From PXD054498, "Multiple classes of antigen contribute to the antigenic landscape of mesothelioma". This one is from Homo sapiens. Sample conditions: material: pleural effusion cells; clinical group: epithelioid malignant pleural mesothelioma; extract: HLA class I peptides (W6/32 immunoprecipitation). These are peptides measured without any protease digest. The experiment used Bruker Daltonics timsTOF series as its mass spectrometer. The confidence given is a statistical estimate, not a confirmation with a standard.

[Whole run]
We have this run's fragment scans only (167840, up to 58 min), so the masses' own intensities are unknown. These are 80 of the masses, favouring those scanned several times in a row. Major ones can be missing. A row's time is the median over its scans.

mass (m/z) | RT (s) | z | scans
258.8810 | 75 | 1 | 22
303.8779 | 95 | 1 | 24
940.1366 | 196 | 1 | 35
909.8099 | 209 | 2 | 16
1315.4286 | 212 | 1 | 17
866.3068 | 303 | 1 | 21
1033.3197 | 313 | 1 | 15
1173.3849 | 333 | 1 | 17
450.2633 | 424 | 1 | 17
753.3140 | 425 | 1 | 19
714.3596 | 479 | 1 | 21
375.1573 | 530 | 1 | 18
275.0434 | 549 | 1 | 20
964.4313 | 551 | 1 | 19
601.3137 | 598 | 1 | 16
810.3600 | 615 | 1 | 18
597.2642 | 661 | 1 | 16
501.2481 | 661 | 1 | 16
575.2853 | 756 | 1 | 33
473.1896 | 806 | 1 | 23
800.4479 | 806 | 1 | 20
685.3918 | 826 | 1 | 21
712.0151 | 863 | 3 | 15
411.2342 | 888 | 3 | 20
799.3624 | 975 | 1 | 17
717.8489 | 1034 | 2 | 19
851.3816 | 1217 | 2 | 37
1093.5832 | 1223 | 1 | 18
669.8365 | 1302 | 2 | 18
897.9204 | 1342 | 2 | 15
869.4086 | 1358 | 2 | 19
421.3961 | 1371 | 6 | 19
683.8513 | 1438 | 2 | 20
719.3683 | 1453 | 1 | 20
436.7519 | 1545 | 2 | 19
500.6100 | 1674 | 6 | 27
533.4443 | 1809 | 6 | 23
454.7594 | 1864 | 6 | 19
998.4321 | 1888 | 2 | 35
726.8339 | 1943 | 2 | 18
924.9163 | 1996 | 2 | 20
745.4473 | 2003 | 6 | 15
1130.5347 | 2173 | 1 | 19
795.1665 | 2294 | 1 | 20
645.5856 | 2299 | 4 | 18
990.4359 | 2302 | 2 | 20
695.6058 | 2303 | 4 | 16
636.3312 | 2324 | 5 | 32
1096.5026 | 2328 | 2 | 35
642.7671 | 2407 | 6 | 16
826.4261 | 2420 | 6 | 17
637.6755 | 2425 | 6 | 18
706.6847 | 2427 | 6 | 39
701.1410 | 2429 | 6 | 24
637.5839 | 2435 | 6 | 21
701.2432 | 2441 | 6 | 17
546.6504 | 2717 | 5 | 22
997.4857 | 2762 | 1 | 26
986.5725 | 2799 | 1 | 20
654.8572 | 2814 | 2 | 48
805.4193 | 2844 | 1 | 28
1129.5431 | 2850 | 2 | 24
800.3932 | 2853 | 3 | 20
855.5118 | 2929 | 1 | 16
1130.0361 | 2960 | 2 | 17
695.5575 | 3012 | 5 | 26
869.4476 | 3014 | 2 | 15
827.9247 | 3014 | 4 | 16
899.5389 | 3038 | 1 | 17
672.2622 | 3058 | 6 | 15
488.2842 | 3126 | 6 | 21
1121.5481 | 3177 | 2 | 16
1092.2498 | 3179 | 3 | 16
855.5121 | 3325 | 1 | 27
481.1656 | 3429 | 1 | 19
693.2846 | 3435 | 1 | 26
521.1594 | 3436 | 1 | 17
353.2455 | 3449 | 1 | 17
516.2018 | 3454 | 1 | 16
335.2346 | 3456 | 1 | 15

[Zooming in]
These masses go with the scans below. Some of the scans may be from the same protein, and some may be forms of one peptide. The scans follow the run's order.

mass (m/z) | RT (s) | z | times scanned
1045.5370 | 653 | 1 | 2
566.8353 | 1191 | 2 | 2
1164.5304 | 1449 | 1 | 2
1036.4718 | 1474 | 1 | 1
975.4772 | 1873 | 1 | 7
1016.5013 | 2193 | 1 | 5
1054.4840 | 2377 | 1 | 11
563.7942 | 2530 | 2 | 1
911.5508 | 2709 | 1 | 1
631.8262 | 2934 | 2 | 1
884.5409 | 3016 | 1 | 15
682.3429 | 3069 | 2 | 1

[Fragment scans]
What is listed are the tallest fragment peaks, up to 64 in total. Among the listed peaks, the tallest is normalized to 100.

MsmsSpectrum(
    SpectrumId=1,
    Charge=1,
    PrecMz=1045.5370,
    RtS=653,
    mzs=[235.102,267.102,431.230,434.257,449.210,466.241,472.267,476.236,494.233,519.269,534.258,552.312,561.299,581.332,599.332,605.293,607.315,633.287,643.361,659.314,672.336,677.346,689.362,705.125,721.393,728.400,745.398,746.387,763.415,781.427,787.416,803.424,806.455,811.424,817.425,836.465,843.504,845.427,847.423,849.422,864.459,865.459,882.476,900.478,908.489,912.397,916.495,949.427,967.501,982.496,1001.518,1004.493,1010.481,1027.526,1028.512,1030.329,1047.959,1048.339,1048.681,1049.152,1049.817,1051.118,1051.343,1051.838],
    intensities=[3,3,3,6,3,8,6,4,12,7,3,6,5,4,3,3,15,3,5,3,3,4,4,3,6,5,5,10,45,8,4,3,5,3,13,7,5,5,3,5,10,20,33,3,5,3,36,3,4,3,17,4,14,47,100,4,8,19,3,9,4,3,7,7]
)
Peptide matches: {"EVAGHLRTY": "99%"}
Source protein: Nuclear pore membrane glycoprotein 210 (NUP210, Q8TEM1)
Annotation: {"a5": 466.24, "b5": 494.23, "y4": 552.31, "b6": 607.32, "y5-NH3": 672.34, "y5": 689.36, "b7-H2O": 745.40, "y6": 746.39, "b7": 763.42, "y7": 817.43, "a8": 836.47, "b8-NH3": 847.42, "b8": 864.46, "y8": 916.50, "precursor-H2O": 1027.53, "precursor-NH3": 1028.51}

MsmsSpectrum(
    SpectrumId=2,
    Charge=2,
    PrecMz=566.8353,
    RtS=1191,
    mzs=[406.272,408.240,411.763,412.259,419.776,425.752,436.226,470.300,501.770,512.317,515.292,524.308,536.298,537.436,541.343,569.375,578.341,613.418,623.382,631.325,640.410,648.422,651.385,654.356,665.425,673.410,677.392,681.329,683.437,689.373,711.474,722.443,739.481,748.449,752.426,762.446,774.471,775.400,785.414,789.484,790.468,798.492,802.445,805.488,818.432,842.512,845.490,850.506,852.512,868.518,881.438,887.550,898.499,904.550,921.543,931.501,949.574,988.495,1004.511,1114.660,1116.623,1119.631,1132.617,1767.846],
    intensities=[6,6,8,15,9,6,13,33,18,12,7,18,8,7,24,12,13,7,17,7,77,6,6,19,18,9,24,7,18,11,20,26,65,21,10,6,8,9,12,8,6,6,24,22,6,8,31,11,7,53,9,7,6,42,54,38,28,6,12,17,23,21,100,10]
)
Peptide matches: {"EVVKKVNAVF": "95%"}
Source protein: Peroxisomal multifunctional enzyme type 2 (HSD17B4, P51659)
Annotation: {"b8-H2O^2": 425.75, "b6-H2O": 665.43, "y6": 677.39, "b6": 683.44, "y7": 805.49, "b8-H2O": 850.51, "b8": 868.52, "y8": 904.55, "b9-H2O": 949.57}

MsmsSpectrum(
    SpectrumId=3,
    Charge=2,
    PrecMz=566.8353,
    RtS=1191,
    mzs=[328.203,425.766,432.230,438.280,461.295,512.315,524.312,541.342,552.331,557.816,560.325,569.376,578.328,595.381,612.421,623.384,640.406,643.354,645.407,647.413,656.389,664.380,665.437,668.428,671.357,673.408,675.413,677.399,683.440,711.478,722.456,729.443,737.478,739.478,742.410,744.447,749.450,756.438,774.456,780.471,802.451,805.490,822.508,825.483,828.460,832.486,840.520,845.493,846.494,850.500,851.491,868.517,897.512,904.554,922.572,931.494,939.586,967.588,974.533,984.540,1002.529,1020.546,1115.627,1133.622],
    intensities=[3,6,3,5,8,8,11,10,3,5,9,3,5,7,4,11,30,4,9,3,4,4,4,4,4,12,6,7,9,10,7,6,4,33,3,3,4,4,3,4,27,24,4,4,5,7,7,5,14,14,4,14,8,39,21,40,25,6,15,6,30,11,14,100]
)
Same precursor as scan 2 and at about the same time. The peaks in common include that scan's b6, b8, y6, y7 and y8.
Peptide matches: {"EVVKKVNAVF": "95%"}
Source protein: Peroxisomal multifunctional enzyme type 2 (HSD17B4, P51659)
Annotation: {"b6-H2O": 665.44, "y6": 677.40, "b6": 683.44, "y7": 805.49, "a8": 840.52, "b8-H2O": 850.50, "b8-NH3": 851.49, "b8": 868.52, "y8": 904.55, "a9": 939.59, "b9": 967.59}

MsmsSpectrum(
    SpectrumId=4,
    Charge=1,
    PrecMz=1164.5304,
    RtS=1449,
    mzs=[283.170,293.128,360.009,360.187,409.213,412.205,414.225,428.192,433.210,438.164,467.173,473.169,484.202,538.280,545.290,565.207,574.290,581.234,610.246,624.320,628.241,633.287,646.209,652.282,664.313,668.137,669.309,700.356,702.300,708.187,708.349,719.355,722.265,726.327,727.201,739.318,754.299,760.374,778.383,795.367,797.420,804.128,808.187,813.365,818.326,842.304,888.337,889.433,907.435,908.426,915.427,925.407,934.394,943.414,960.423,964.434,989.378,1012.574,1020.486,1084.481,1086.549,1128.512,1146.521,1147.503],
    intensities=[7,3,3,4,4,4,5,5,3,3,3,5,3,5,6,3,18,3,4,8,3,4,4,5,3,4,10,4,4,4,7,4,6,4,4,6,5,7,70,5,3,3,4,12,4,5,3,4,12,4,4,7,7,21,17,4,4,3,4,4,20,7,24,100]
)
Peptide matches: {"QEEPGKGSFW": "99%"}
Source protein: Forkhead box protein K1 (FOXK1, P85037) (or a close relative)
Annotation: {"internal-PGK": 283.17, "b4": 484.20, "internal-PGKGSF": 574.29, "y5": 624.32, "b6-NH3": 652.28, "y6-NH3": 664.31, "b6": 669.31, "b7-H2O": 708.35, "b7": 726.33, "y7-H2O": 760.37, "y7": 778.38, "b8-H2O": 795.37, "b8": 813.37, "y8-H2O": 889.43, "y8": 907.44, "y8 iso1": 908.43, "b9-NH3": 943.41, "b9": 960.42, "precursor-H2O": 1146.52, "precursor-NH3": 1147.50}

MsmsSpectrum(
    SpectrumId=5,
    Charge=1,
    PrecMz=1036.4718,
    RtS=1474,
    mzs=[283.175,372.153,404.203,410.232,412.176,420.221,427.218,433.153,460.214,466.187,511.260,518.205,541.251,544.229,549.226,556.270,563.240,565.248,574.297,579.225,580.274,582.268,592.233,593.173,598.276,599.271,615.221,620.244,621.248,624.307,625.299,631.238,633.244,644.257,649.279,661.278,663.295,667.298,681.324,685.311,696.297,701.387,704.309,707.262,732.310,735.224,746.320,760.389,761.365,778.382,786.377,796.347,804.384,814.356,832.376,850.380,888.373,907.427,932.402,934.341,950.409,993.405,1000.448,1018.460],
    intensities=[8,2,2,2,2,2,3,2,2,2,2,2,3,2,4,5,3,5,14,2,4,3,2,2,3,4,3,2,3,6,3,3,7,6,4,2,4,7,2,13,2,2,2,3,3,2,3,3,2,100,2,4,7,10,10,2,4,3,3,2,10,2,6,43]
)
Against scan 4, this peptide measures about 128.06 Da lighter. Shared peaks include that scan's y5, y7 and y8. Moved by the same mass: scan 4's b6 to 541.25 (b5 here), b7 to 598.28 (b6 here), b8 to 685.31 (b7 here), b9 to 832.38 (b8 here).
Peptide matches: {"EEPGKGSFW": "99%"}
Source protein: Forkhead box protein K1 (FOXK1, P85037) (or a close relative)
Annotation: {"internal-PGK": 283.18, "internal-KGSF": 420.22, "b5": 541.25, "internal-PGKGSF": 574.30, "b6-H2O": 580.27, "b6": 598.28, "y5": 624.31, "b7-H2O": 667.30, "y6": 681.32, "b7": 685.31, "y7-NH3": 761.37, "y7": 778.38, "a8": 804.38, "b8-H2O": 814.36, "b8": 832.38, "y8": 907.43, "precursor-H2O": 1018.46}

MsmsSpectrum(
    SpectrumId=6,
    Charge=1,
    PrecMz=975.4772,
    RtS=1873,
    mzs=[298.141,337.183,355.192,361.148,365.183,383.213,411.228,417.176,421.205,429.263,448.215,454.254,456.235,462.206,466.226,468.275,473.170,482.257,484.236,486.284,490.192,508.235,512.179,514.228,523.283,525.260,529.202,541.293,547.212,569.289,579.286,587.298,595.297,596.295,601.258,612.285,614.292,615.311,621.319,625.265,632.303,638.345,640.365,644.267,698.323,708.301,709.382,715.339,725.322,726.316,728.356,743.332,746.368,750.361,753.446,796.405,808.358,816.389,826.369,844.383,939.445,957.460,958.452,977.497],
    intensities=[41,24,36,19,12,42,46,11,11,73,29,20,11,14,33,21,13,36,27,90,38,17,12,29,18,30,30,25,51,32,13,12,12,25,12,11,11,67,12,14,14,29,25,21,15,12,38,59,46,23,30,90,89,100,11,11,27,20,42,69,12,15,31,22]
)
Peptide matches: {"TQMEGPVTL": "99%"}
Source protein: T cell receptor alpha variable 9-2 (TRAV9-2, A0A087WT02)
Annotation: {"internal-GPVT": 355.19, "b3": 361.15, "y4": 429.26, "y5-H2O": 468.28, "b4-NH3": 473.17, "y5": 486.28, "b4": 490.19, "b5-H2O": 529.20, "b5": 547.21, "y6": 615.31, "b6": 644.27, "a7": 715.34, "b7-H2O": 725.32, "b7-NH3": 726.32, "y7-H2O": 728.36, "b7": 743.33, "y7": 746.37, "a8": 816.39, "b8-H2O": 826.37, "b8": 844.38, "precursor-H2O": 957.46, "precursor-NH3": 958.45}

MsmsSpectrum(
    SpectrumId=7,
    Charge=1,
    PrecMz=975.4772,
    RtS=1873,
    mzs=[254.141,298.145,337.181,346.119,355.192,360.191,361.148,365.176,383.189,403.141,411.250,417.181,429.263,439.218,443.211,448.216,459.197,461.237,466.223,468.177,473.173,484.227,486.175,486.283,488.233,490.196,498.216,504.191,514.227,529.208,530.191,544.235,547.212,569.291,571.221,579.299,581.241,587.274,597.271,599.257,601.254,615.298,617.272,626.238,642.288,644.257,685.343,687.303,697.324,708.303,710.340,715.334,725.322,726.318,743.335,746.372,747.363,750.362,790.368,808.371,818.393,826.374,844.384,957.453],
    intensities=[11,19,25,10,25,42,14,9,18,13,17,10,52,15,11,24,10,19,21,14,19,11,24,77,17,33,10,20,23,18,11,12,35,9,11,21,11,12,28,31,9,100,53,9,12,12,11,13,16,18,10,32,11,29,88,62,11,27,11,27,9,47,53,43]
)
Same precursor as scan 6 and at about the same time. The peaks in common include scan 6's b4, b5, b6, b7, b8, y4, y5 and y7.
Peptide matches: {"TQMEGPVTL": "99%"}
Source protein: T cell receptor alpha variable 9-2 (TRAV9-2, A0A087WT02)
Annotation: {"internal-GPVT": 355.19, "b3": 361.15, "internal-EGPV": 383.19, "y4-H2O": 411.25, "y4": 429.26, "b4-NH3": 473.17, "y5": 486.28, "b4": 490.20, "b5-H2O": 529.21, "b5-NH3": 530.19, "b5": 547.21, "b6-H2O": 626.24, "b6": 644.26, "a7": 715.33, "b7-H2O": 725.32, "b7-NH3": 726.32, "b7": 743.34, "y7": 746.37, "y7 iso1": 747.36, "b8-H2O": 826.37, "b8": 844.38, "precursor-H2O": 957.45}

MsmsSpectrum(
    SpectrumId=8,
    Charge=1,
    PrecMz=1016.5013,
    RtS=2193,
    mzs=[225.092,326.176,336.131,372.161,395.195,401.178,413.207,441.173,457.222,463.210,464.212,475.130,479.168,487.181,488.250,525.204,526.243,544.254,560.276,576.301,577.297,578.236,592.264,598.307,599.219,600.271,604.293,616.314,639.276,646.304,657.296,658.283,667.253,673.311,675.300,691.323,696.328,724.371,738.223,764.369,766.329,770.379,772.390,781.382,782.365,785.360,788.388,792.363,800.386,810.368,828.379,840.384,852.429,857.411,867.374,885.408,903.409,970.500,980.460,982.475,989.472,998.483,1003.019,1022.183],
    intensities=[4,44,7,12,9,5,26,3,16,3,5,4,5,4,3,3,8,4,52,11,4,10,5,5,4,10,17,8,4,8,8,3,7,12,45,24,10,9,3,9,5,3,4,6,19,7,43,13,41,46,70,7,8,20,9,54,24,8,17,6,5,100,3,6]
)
Peptide matches: {"EVIDFSHGL": "99%"}
Source protein: Alpha/beta hydrolase domain-containing protein 17A (ABHD17A, Q96GS6) (or a close relative)
Annotation: {"internal-SH": 225.09, "y3": 326.18, "internal-FSH": 372.16, "y4-H2O": 395.20, "y4": 413.21, "b4": 457.22, "internal-IDFS": 463.21, "internal-DFSH": 487.18, "y5": 560.28, "a5": 576.30, "a5 iso1": 577.30, "b5": 604.29, "y6-H2O": 657.30, "b6-H2O": 673.31, "y6": 675.30, "b6": 691.32, "y7-H2O": 770.38, "y7": 788.39, "a7": 800.39, "b7-H2O": 810.37, "b7": 828.38, "a8": 857.41, "b8-H2O": 867.37, "b8": 885.41, "precursor-H2O": 998.48}

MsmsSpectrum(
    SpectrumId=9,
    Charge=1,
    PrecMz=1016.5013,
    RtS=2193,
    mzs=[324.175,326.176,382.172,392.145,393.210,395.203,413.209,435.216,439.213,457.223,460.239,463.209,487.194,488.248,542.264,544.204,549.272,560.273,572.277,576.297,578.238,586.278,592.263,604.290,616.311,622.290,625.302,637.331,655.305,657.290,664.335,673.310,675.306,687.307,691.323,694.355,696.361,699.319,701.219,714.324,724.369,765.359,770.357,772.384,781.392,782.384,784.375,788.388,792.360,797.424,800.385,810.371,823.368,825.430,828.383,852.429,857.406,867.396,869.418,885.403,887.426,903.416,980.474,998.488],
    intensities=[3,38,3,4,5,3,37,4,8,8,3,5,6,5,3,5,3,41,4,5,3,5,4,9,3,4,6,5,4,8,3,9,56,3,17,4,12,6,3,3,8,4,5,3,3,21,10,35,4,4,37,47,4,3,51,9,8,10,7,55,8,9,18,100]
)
Same precursor as scan 8 and at about the same time. The peaks in common include scan 8's b6, b7, b8, y3, y4, y5, y6 and y7.
Peptide matches: {"EVIDFSHGL": "99%"}
Source protein: Alpha/beta hydrolase domain-containing protein 17A (ABHD17A, Q96GS6) (or a close relative)
Annotation: {"y3": 326.18, "y4-H2O": 395.20, "y4": 413.21, "b4-H2O": 439.21, "b4": 457.22, "internal-IDFS": 463.21, "internal-DFSH": 487.19, "y5-H2O": 542.26, "y5": 560.27, "a5": 576.30, "b5-H2O": 586.28, "b5": 604.29, "y6-H2O": 657.29, "b6-H2O": 673.31, "y6": 675.31, "b6": 691.32, "y7-H2O": 770.36, "y7": 788.39, "a7": 800.39, "b7-H2O": 810.37, "b7": 828.38, "a8": 857.41, "b8-H2O": 867.40, "b8": 885.40, "precursor-H2O": 998.49}

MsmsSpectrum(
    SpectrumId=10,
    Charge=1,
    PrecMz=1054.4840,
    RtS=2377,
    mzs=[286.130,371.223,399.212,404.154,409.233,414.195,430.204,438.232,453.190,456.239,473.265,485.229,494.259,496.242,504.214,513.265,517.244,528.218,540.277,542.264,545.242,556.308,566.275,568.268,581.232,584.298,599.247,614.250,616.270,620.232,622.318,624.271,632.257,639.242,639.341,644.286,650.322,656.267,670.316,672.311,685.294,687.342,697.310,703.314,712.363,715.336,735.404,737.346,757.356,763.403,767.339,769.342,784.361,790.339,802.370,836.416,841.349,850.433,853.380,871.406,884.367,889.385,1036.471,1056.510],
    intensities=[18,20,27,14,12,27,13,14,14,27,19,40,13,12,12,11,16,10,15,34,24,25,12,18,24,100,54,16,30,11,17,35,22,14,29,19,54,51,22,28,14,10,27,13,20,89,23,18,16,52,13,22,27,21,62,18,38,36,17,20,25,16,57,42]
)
Peptide matches: {"AVDLGQMSSF": "99%"}
Source protein: Alpha/beta hydrolase domain-containing protein 17A (ABHD17A, Q96GS6) (or a close relative)
Annotation: {"b3": 286.13, "a4": 371.22, "b4": 399.21, "internal-GQMS": 404.15, "internal-DLGQ": 414.20, "internal-LGQM": 430.20, "b5-H2O": 438.23, "b5": 456.24, "a6": 556.31, "b6-H2O": 566.28, "y5-H2O": 581.23, "b6": 584.30, "y5": 599.25, "y6-NH3": 639.24, "y6": 656.27, "a7": 687.34, "b7-H2O": 697.31, "b7": 715.34, "y7": 769.34, "b8-H2O": 784.36, "b8": 802.37, "b9-H2O": 871.41, "y8": 884.37, "b9": 889.39, "precursor-H2O": 1036.47}
Further peaks fit a co-eluting peptide: NVEGIHLSW [z=1] - b5 513.27, y4 542.26, b6 650.32, y6 712.36, b7 763.40, b8 850.43

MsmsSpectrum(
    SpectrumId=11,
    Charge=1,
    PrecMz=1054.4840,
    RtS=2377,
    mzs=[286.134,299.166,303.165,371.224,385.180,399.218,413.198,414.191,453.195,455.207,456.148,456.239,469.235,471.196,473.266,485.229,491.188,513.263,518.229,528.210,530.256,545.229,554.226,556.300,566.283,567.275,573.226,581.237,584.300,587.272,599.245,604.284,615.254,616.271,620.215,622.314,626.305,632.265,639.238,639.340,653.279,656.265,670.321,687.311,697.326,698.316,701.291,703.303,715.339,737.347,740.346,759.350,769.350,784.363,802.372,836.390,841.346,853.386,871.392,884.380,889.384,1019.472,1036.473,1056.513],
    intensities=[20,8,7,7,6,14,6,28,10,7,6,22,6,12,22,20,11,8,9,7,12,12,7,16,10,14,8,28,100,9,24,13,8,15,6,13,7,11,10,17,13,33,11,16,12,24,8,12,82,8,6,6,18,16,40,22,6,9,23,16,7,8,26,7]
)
Same precursor as scan 10 and at about the same time. The peaks in common include that scan's b6, b7, b8, b9, y5, y6, y7 and y8.
Peptide matches: {"AVDLGQMSSF": "99%"}
Source protein: Alpha/beta hydrolase domain-containing protein 17A (ABHD17A, Q96GS6) (or a close relative)
Annotation: {"b3": 286.13, "internal-LGQ": 299.17, "a4": 371.22, "b4": 399.22, "internal-DLGQ": 414.19, "b5": 456.24, "y4": 471.20, "a6": 556.30, "b6-H2O": 566.28, "b6-NH3": 567.28, "y5-H2O": 581.24, "b6": 584.30, "y5": 599.25, "y6-NH3": 639.24, "y6": 656.27, "b7-H2O": 697.33, "b7-NH3": 698.32, "b7": 715.34, "y7": 769.35, "b8-H2O": 784.36, "b8": 802.37, "b9-H2O": 871.39, "y8": 884.38, "b9": 889.38, "precursor-H2O": 1036.47}

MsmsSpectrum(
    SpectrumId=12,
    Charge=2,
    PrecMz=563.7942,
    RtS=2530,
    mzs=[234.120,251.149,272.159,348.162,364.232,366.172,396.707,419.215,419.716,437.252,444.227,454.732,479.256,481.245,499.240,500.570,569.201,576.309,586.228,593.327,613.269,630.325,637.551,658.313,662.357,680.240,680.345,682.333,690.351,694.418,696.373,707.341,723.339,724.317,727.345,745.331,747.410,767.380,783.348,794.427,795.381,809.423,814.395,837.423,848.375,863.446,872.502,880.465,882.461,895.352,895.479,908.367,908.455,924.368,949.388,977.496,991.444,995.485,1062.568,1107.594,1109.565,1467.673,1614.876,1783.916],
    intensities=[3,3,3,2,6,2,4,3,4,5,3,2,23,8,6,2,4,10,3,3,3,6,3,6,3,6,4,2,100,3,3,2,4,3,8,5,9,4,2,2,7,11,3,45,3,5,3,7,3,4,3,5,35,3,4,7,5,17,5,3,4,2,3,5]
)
Peptide matches: {"LHIDPNFASL": "99%"}
Source protein: Peroxisomal multifunctional enzyme type 2 (HSD17B4, P51659)
Annotation: {"b2": 251.15, "y3-H2O": 272.16, "b3": 364.23, "internal-HID": 366.17, "b7^2": 419.22, "b8^2": 454.73, "b4": 479.26, "b5": 576.31, "y6-H2O": 630.33, "a6": 662.36, "b6": 690.35, "a7": 809.42, "b7": 837.42, "a8": 880.47, "b8": 908.46, "b9": 995.49}

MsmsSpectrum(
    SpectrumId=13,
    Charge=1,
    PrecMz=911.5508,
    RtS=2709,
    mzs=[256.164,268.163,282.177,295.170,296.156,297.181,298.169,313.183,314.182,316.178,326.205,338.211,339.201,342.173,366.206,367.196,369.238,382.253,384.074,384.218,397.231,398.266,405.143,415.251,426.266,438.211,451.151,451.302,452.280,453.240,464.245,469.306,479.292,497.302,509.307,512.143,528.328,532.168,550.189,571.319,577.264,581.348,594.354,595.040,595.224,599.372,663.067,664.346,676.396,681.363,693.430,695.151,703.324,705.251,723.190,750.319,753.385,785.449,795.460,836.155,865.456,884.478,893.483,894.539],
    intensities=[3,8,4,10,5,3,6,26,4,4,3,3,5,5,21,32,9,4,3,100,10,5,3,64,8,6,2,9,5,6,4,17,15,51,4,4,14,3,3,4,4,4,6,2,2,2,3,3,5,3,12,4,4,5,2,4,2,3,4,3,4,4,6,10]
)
Peptide matches: {"QAIAIPVTV": "99%"}
Source protein: Nuclear pore membrane glycoprotein 210 (NUP210, Q8TEM1)
Annotation: {"internal-AIA": 256.16, "internal-AIP": 282.18, "internal-PVT": 298.17, "b3": 313.18, "b3 iso1": 314.18, "b4-H2O": 366.21, "b4-NH3": 367.20, "b4": 384.22, "y4-H2O": 397.23, "y4": 415.25, "a5": 469.31, "b5-H2O": 479.29, "b5": 497.30, "y5": 528.33, "y6-H2O": 581.35, "b6": 594.35, "y6": 599.37, "b7-NH3": 676.40, "b7": 693.43}

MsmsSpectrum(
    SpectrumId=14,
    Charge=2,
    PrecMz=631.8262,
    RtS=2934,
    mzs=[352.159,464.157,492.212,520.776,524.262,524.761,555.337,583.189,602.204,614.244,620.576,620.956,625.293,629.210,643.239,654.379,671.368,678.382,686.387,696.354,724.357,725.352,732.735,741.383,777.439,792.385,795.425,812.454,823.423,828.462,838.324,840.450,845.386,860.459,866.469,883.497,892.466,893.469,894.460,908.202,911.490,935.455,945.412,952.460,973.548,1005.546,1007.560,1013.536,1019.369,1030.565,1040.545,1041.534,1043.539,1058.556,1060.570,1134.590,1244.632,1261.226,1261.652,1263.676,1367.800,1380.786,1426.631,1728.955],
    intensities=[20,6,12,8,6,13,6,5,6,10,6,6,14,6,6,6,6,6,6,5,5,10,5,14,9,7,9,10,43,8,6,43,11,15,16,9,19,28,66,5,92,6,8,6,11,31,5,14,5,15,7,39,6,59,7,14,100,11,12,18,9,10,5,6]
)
Peptide matches: {"QELDRVVAFW": "99%"}
Source protein: N-acylglucosamine 2-epimerase (RENBP, P51606)
Annotation: {"y2": 352.16, "b9-H2O^2": 520.78, "b5-NH3": 625.29, "b6-NH3": 724.36, "b6": 741.38, "y6": 777.44, "a7": 812.45, "b7-NH3": 823.42, "b7": 840.45, "a8": 883.50, "y7": 892.47, "b8-H2O": 893.47, "b8-NH3": 894.46, "b8": 911.49, "y8": 1005.55, "a9": 1030.57, "b9-H2O": 1040.55, "b9-NH3": 1041.53, "b9": 1058.56, "y9": 1134.59}

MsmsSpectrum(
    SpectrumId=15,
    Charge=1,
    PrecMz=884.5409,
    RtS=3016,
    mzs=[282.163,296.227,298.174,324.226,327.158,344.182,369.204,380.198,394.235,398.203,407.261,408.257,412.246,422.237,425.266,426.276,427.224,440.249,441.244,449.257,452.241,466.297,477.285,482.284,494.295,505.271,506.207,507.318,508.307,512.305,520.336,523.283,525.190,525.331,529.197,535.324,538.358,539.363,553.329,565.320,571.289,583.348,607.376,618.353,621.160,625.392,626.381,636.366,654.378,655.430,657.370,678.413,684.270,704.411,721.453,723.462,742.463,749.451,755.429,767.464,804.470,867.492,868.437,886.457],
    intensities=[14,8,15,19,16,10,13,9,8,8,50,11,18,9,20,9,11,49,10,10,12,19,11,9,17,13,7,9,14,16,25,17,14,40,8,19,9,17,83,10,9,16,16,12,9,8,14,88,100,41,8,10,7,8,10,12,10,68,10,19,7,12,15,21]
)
Peptide matches: {"AASPIITLV": "98%"}
Source protein: Nuclear pore membrane glycoprotein 210 (NUP210, Q8TEM1)
Annotation: {"internal-SPI": 298.17, "internal-PII": 324.23, "b4": 327.16, "internal-ASPI": 369.20, "a5": 412.25, "b5-H2O": 422.24, "internal-PIIT": 425.27, "internal-PIIT iso1": 426.28, "b5": 440.25, "a6": 525.33, "b6-H2O": 535.32, "internal-PIITL": 538.36, "b6": 553.33, "a7": 626.38, "b7-H2O": 636.37, "b7": 654.38, "y6": 655.43, "y7": 742.46, "b8-H2O": 749.45, "b8": 767.46, "precursor-NH3": 867.49}

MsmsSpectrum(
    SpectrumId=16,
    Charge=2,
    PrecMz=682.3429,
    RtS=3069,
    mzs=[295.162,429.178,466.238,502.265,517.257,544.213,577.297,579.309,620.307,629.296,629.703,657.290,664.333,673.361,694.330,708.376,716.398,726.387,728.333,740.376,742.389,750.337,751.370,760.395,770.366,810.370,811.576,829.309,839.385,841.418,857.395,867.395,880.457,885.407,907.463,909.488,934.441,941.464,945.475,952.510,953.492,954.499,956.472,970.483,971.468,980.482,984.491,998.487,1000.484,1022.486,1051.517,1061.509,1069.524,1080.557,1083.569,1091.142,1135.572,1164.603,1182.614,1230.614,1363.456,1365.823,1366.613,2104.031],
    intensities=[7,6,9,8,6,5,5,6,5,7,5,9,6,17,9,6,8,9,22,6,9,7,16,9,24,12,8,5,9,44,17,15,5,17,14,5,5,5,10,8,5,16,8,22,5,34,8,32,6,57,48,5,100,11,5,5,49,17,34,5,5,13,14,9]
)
Relative to scan 8, this peptide measures about 347.18 Da heavier. Recurring here: that scan's b8. Moved by the same mass: that scan's y3 to 673.36 (y6 here), y4 to 760.40 (y7 here), y5 to 907.46 (y8 here), y6 to 1022.49 (y9 here), y7 to 1135.57 (y10 here).
Peptide matches: {"EVIDFSHGLALY": "99%"}
Source protein: Alpha/beta hydrolase domain-containing protein 17A (ABHD17A, Q96GS6)
Annotation: {"y2": 295.16, "y6": 673.36, "y7-H2O": 742.39, "y7": 760.40, "b7-H2O": 810.37, "b8-H2O": 867.40, "b8": 885.41, "y8": 907.46, "a9": 970.48, "b9-H2O": 980.48, "b9": 998.49, "y9": 1022.49, "b10-H2O": 1051.52, "b10": 1069.52, "y10": 1135.57, "b11-H2O": 1164.60, "b11": 1182.61}

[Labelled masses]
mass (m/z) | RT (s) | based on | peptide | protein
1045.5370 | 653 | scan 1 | EVAGHLRTY | NUP210
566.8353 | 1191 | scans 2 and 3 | EVVKKVNAVF | HSD17B4
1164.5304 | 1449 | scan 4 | QEEPGKGSFW | FOXK1 (or a close relative)
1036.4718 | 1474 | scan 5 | EEPGKGSFW | FOXK1 (or a close relative)
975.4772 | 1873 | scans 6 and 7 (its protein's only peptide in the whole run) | TQMEGPVTL | TRAV9-2 (rests on one peptide)
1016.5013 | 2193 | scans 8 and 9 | EVIDFSHGL | ABHD17A (or a close relative)
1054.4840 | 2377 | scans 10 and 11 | AVDLGQMSSF | ABHD17A (or a close relative)
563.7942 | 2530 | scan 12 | LHIDPNFASL | HSD17B4
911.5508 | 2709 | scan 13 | QAIAIPVTV | NUP210
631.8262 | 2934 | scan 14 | QELDRVVAFW | RENBP
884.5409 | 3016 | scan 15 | AASPIITLV | NUP210
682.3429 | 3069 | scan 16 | EVIDFSHGLALY | ABHD17A

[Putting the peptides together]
- Scans 1, 13 and 15: 3 peptides of Nuclear pore membrane glycoprotein 210 (NUP210, Q8TEM1). These scans cover residues 1023-1031, 1538-1546 and 1775-1783 of its 1887 residues.
- Scans 2, 3 and 12: 2 peptides of Peroxisomal multifunctional enzyme type 2 (HSD17B4, P51659). These scans cover residues 514-523 and 641-650 of its 736 residues.
- Scans 4 and 5: 2 peptides of Forkhead box protein K1 (FOXK1, P85037). These scans cover residues 370-379 of its 733 residues. Each could also come from a close relative.
- Scans 8, 9, 10, 11 and 16: 3 peptides of Alpha/beta hydrolase domain-containing protein 17A (ABHD17A, Q96GS6). These scans cover residues 121-130 and 256-267 of its 310 residues. 2 of the peptides could also come from a close relative.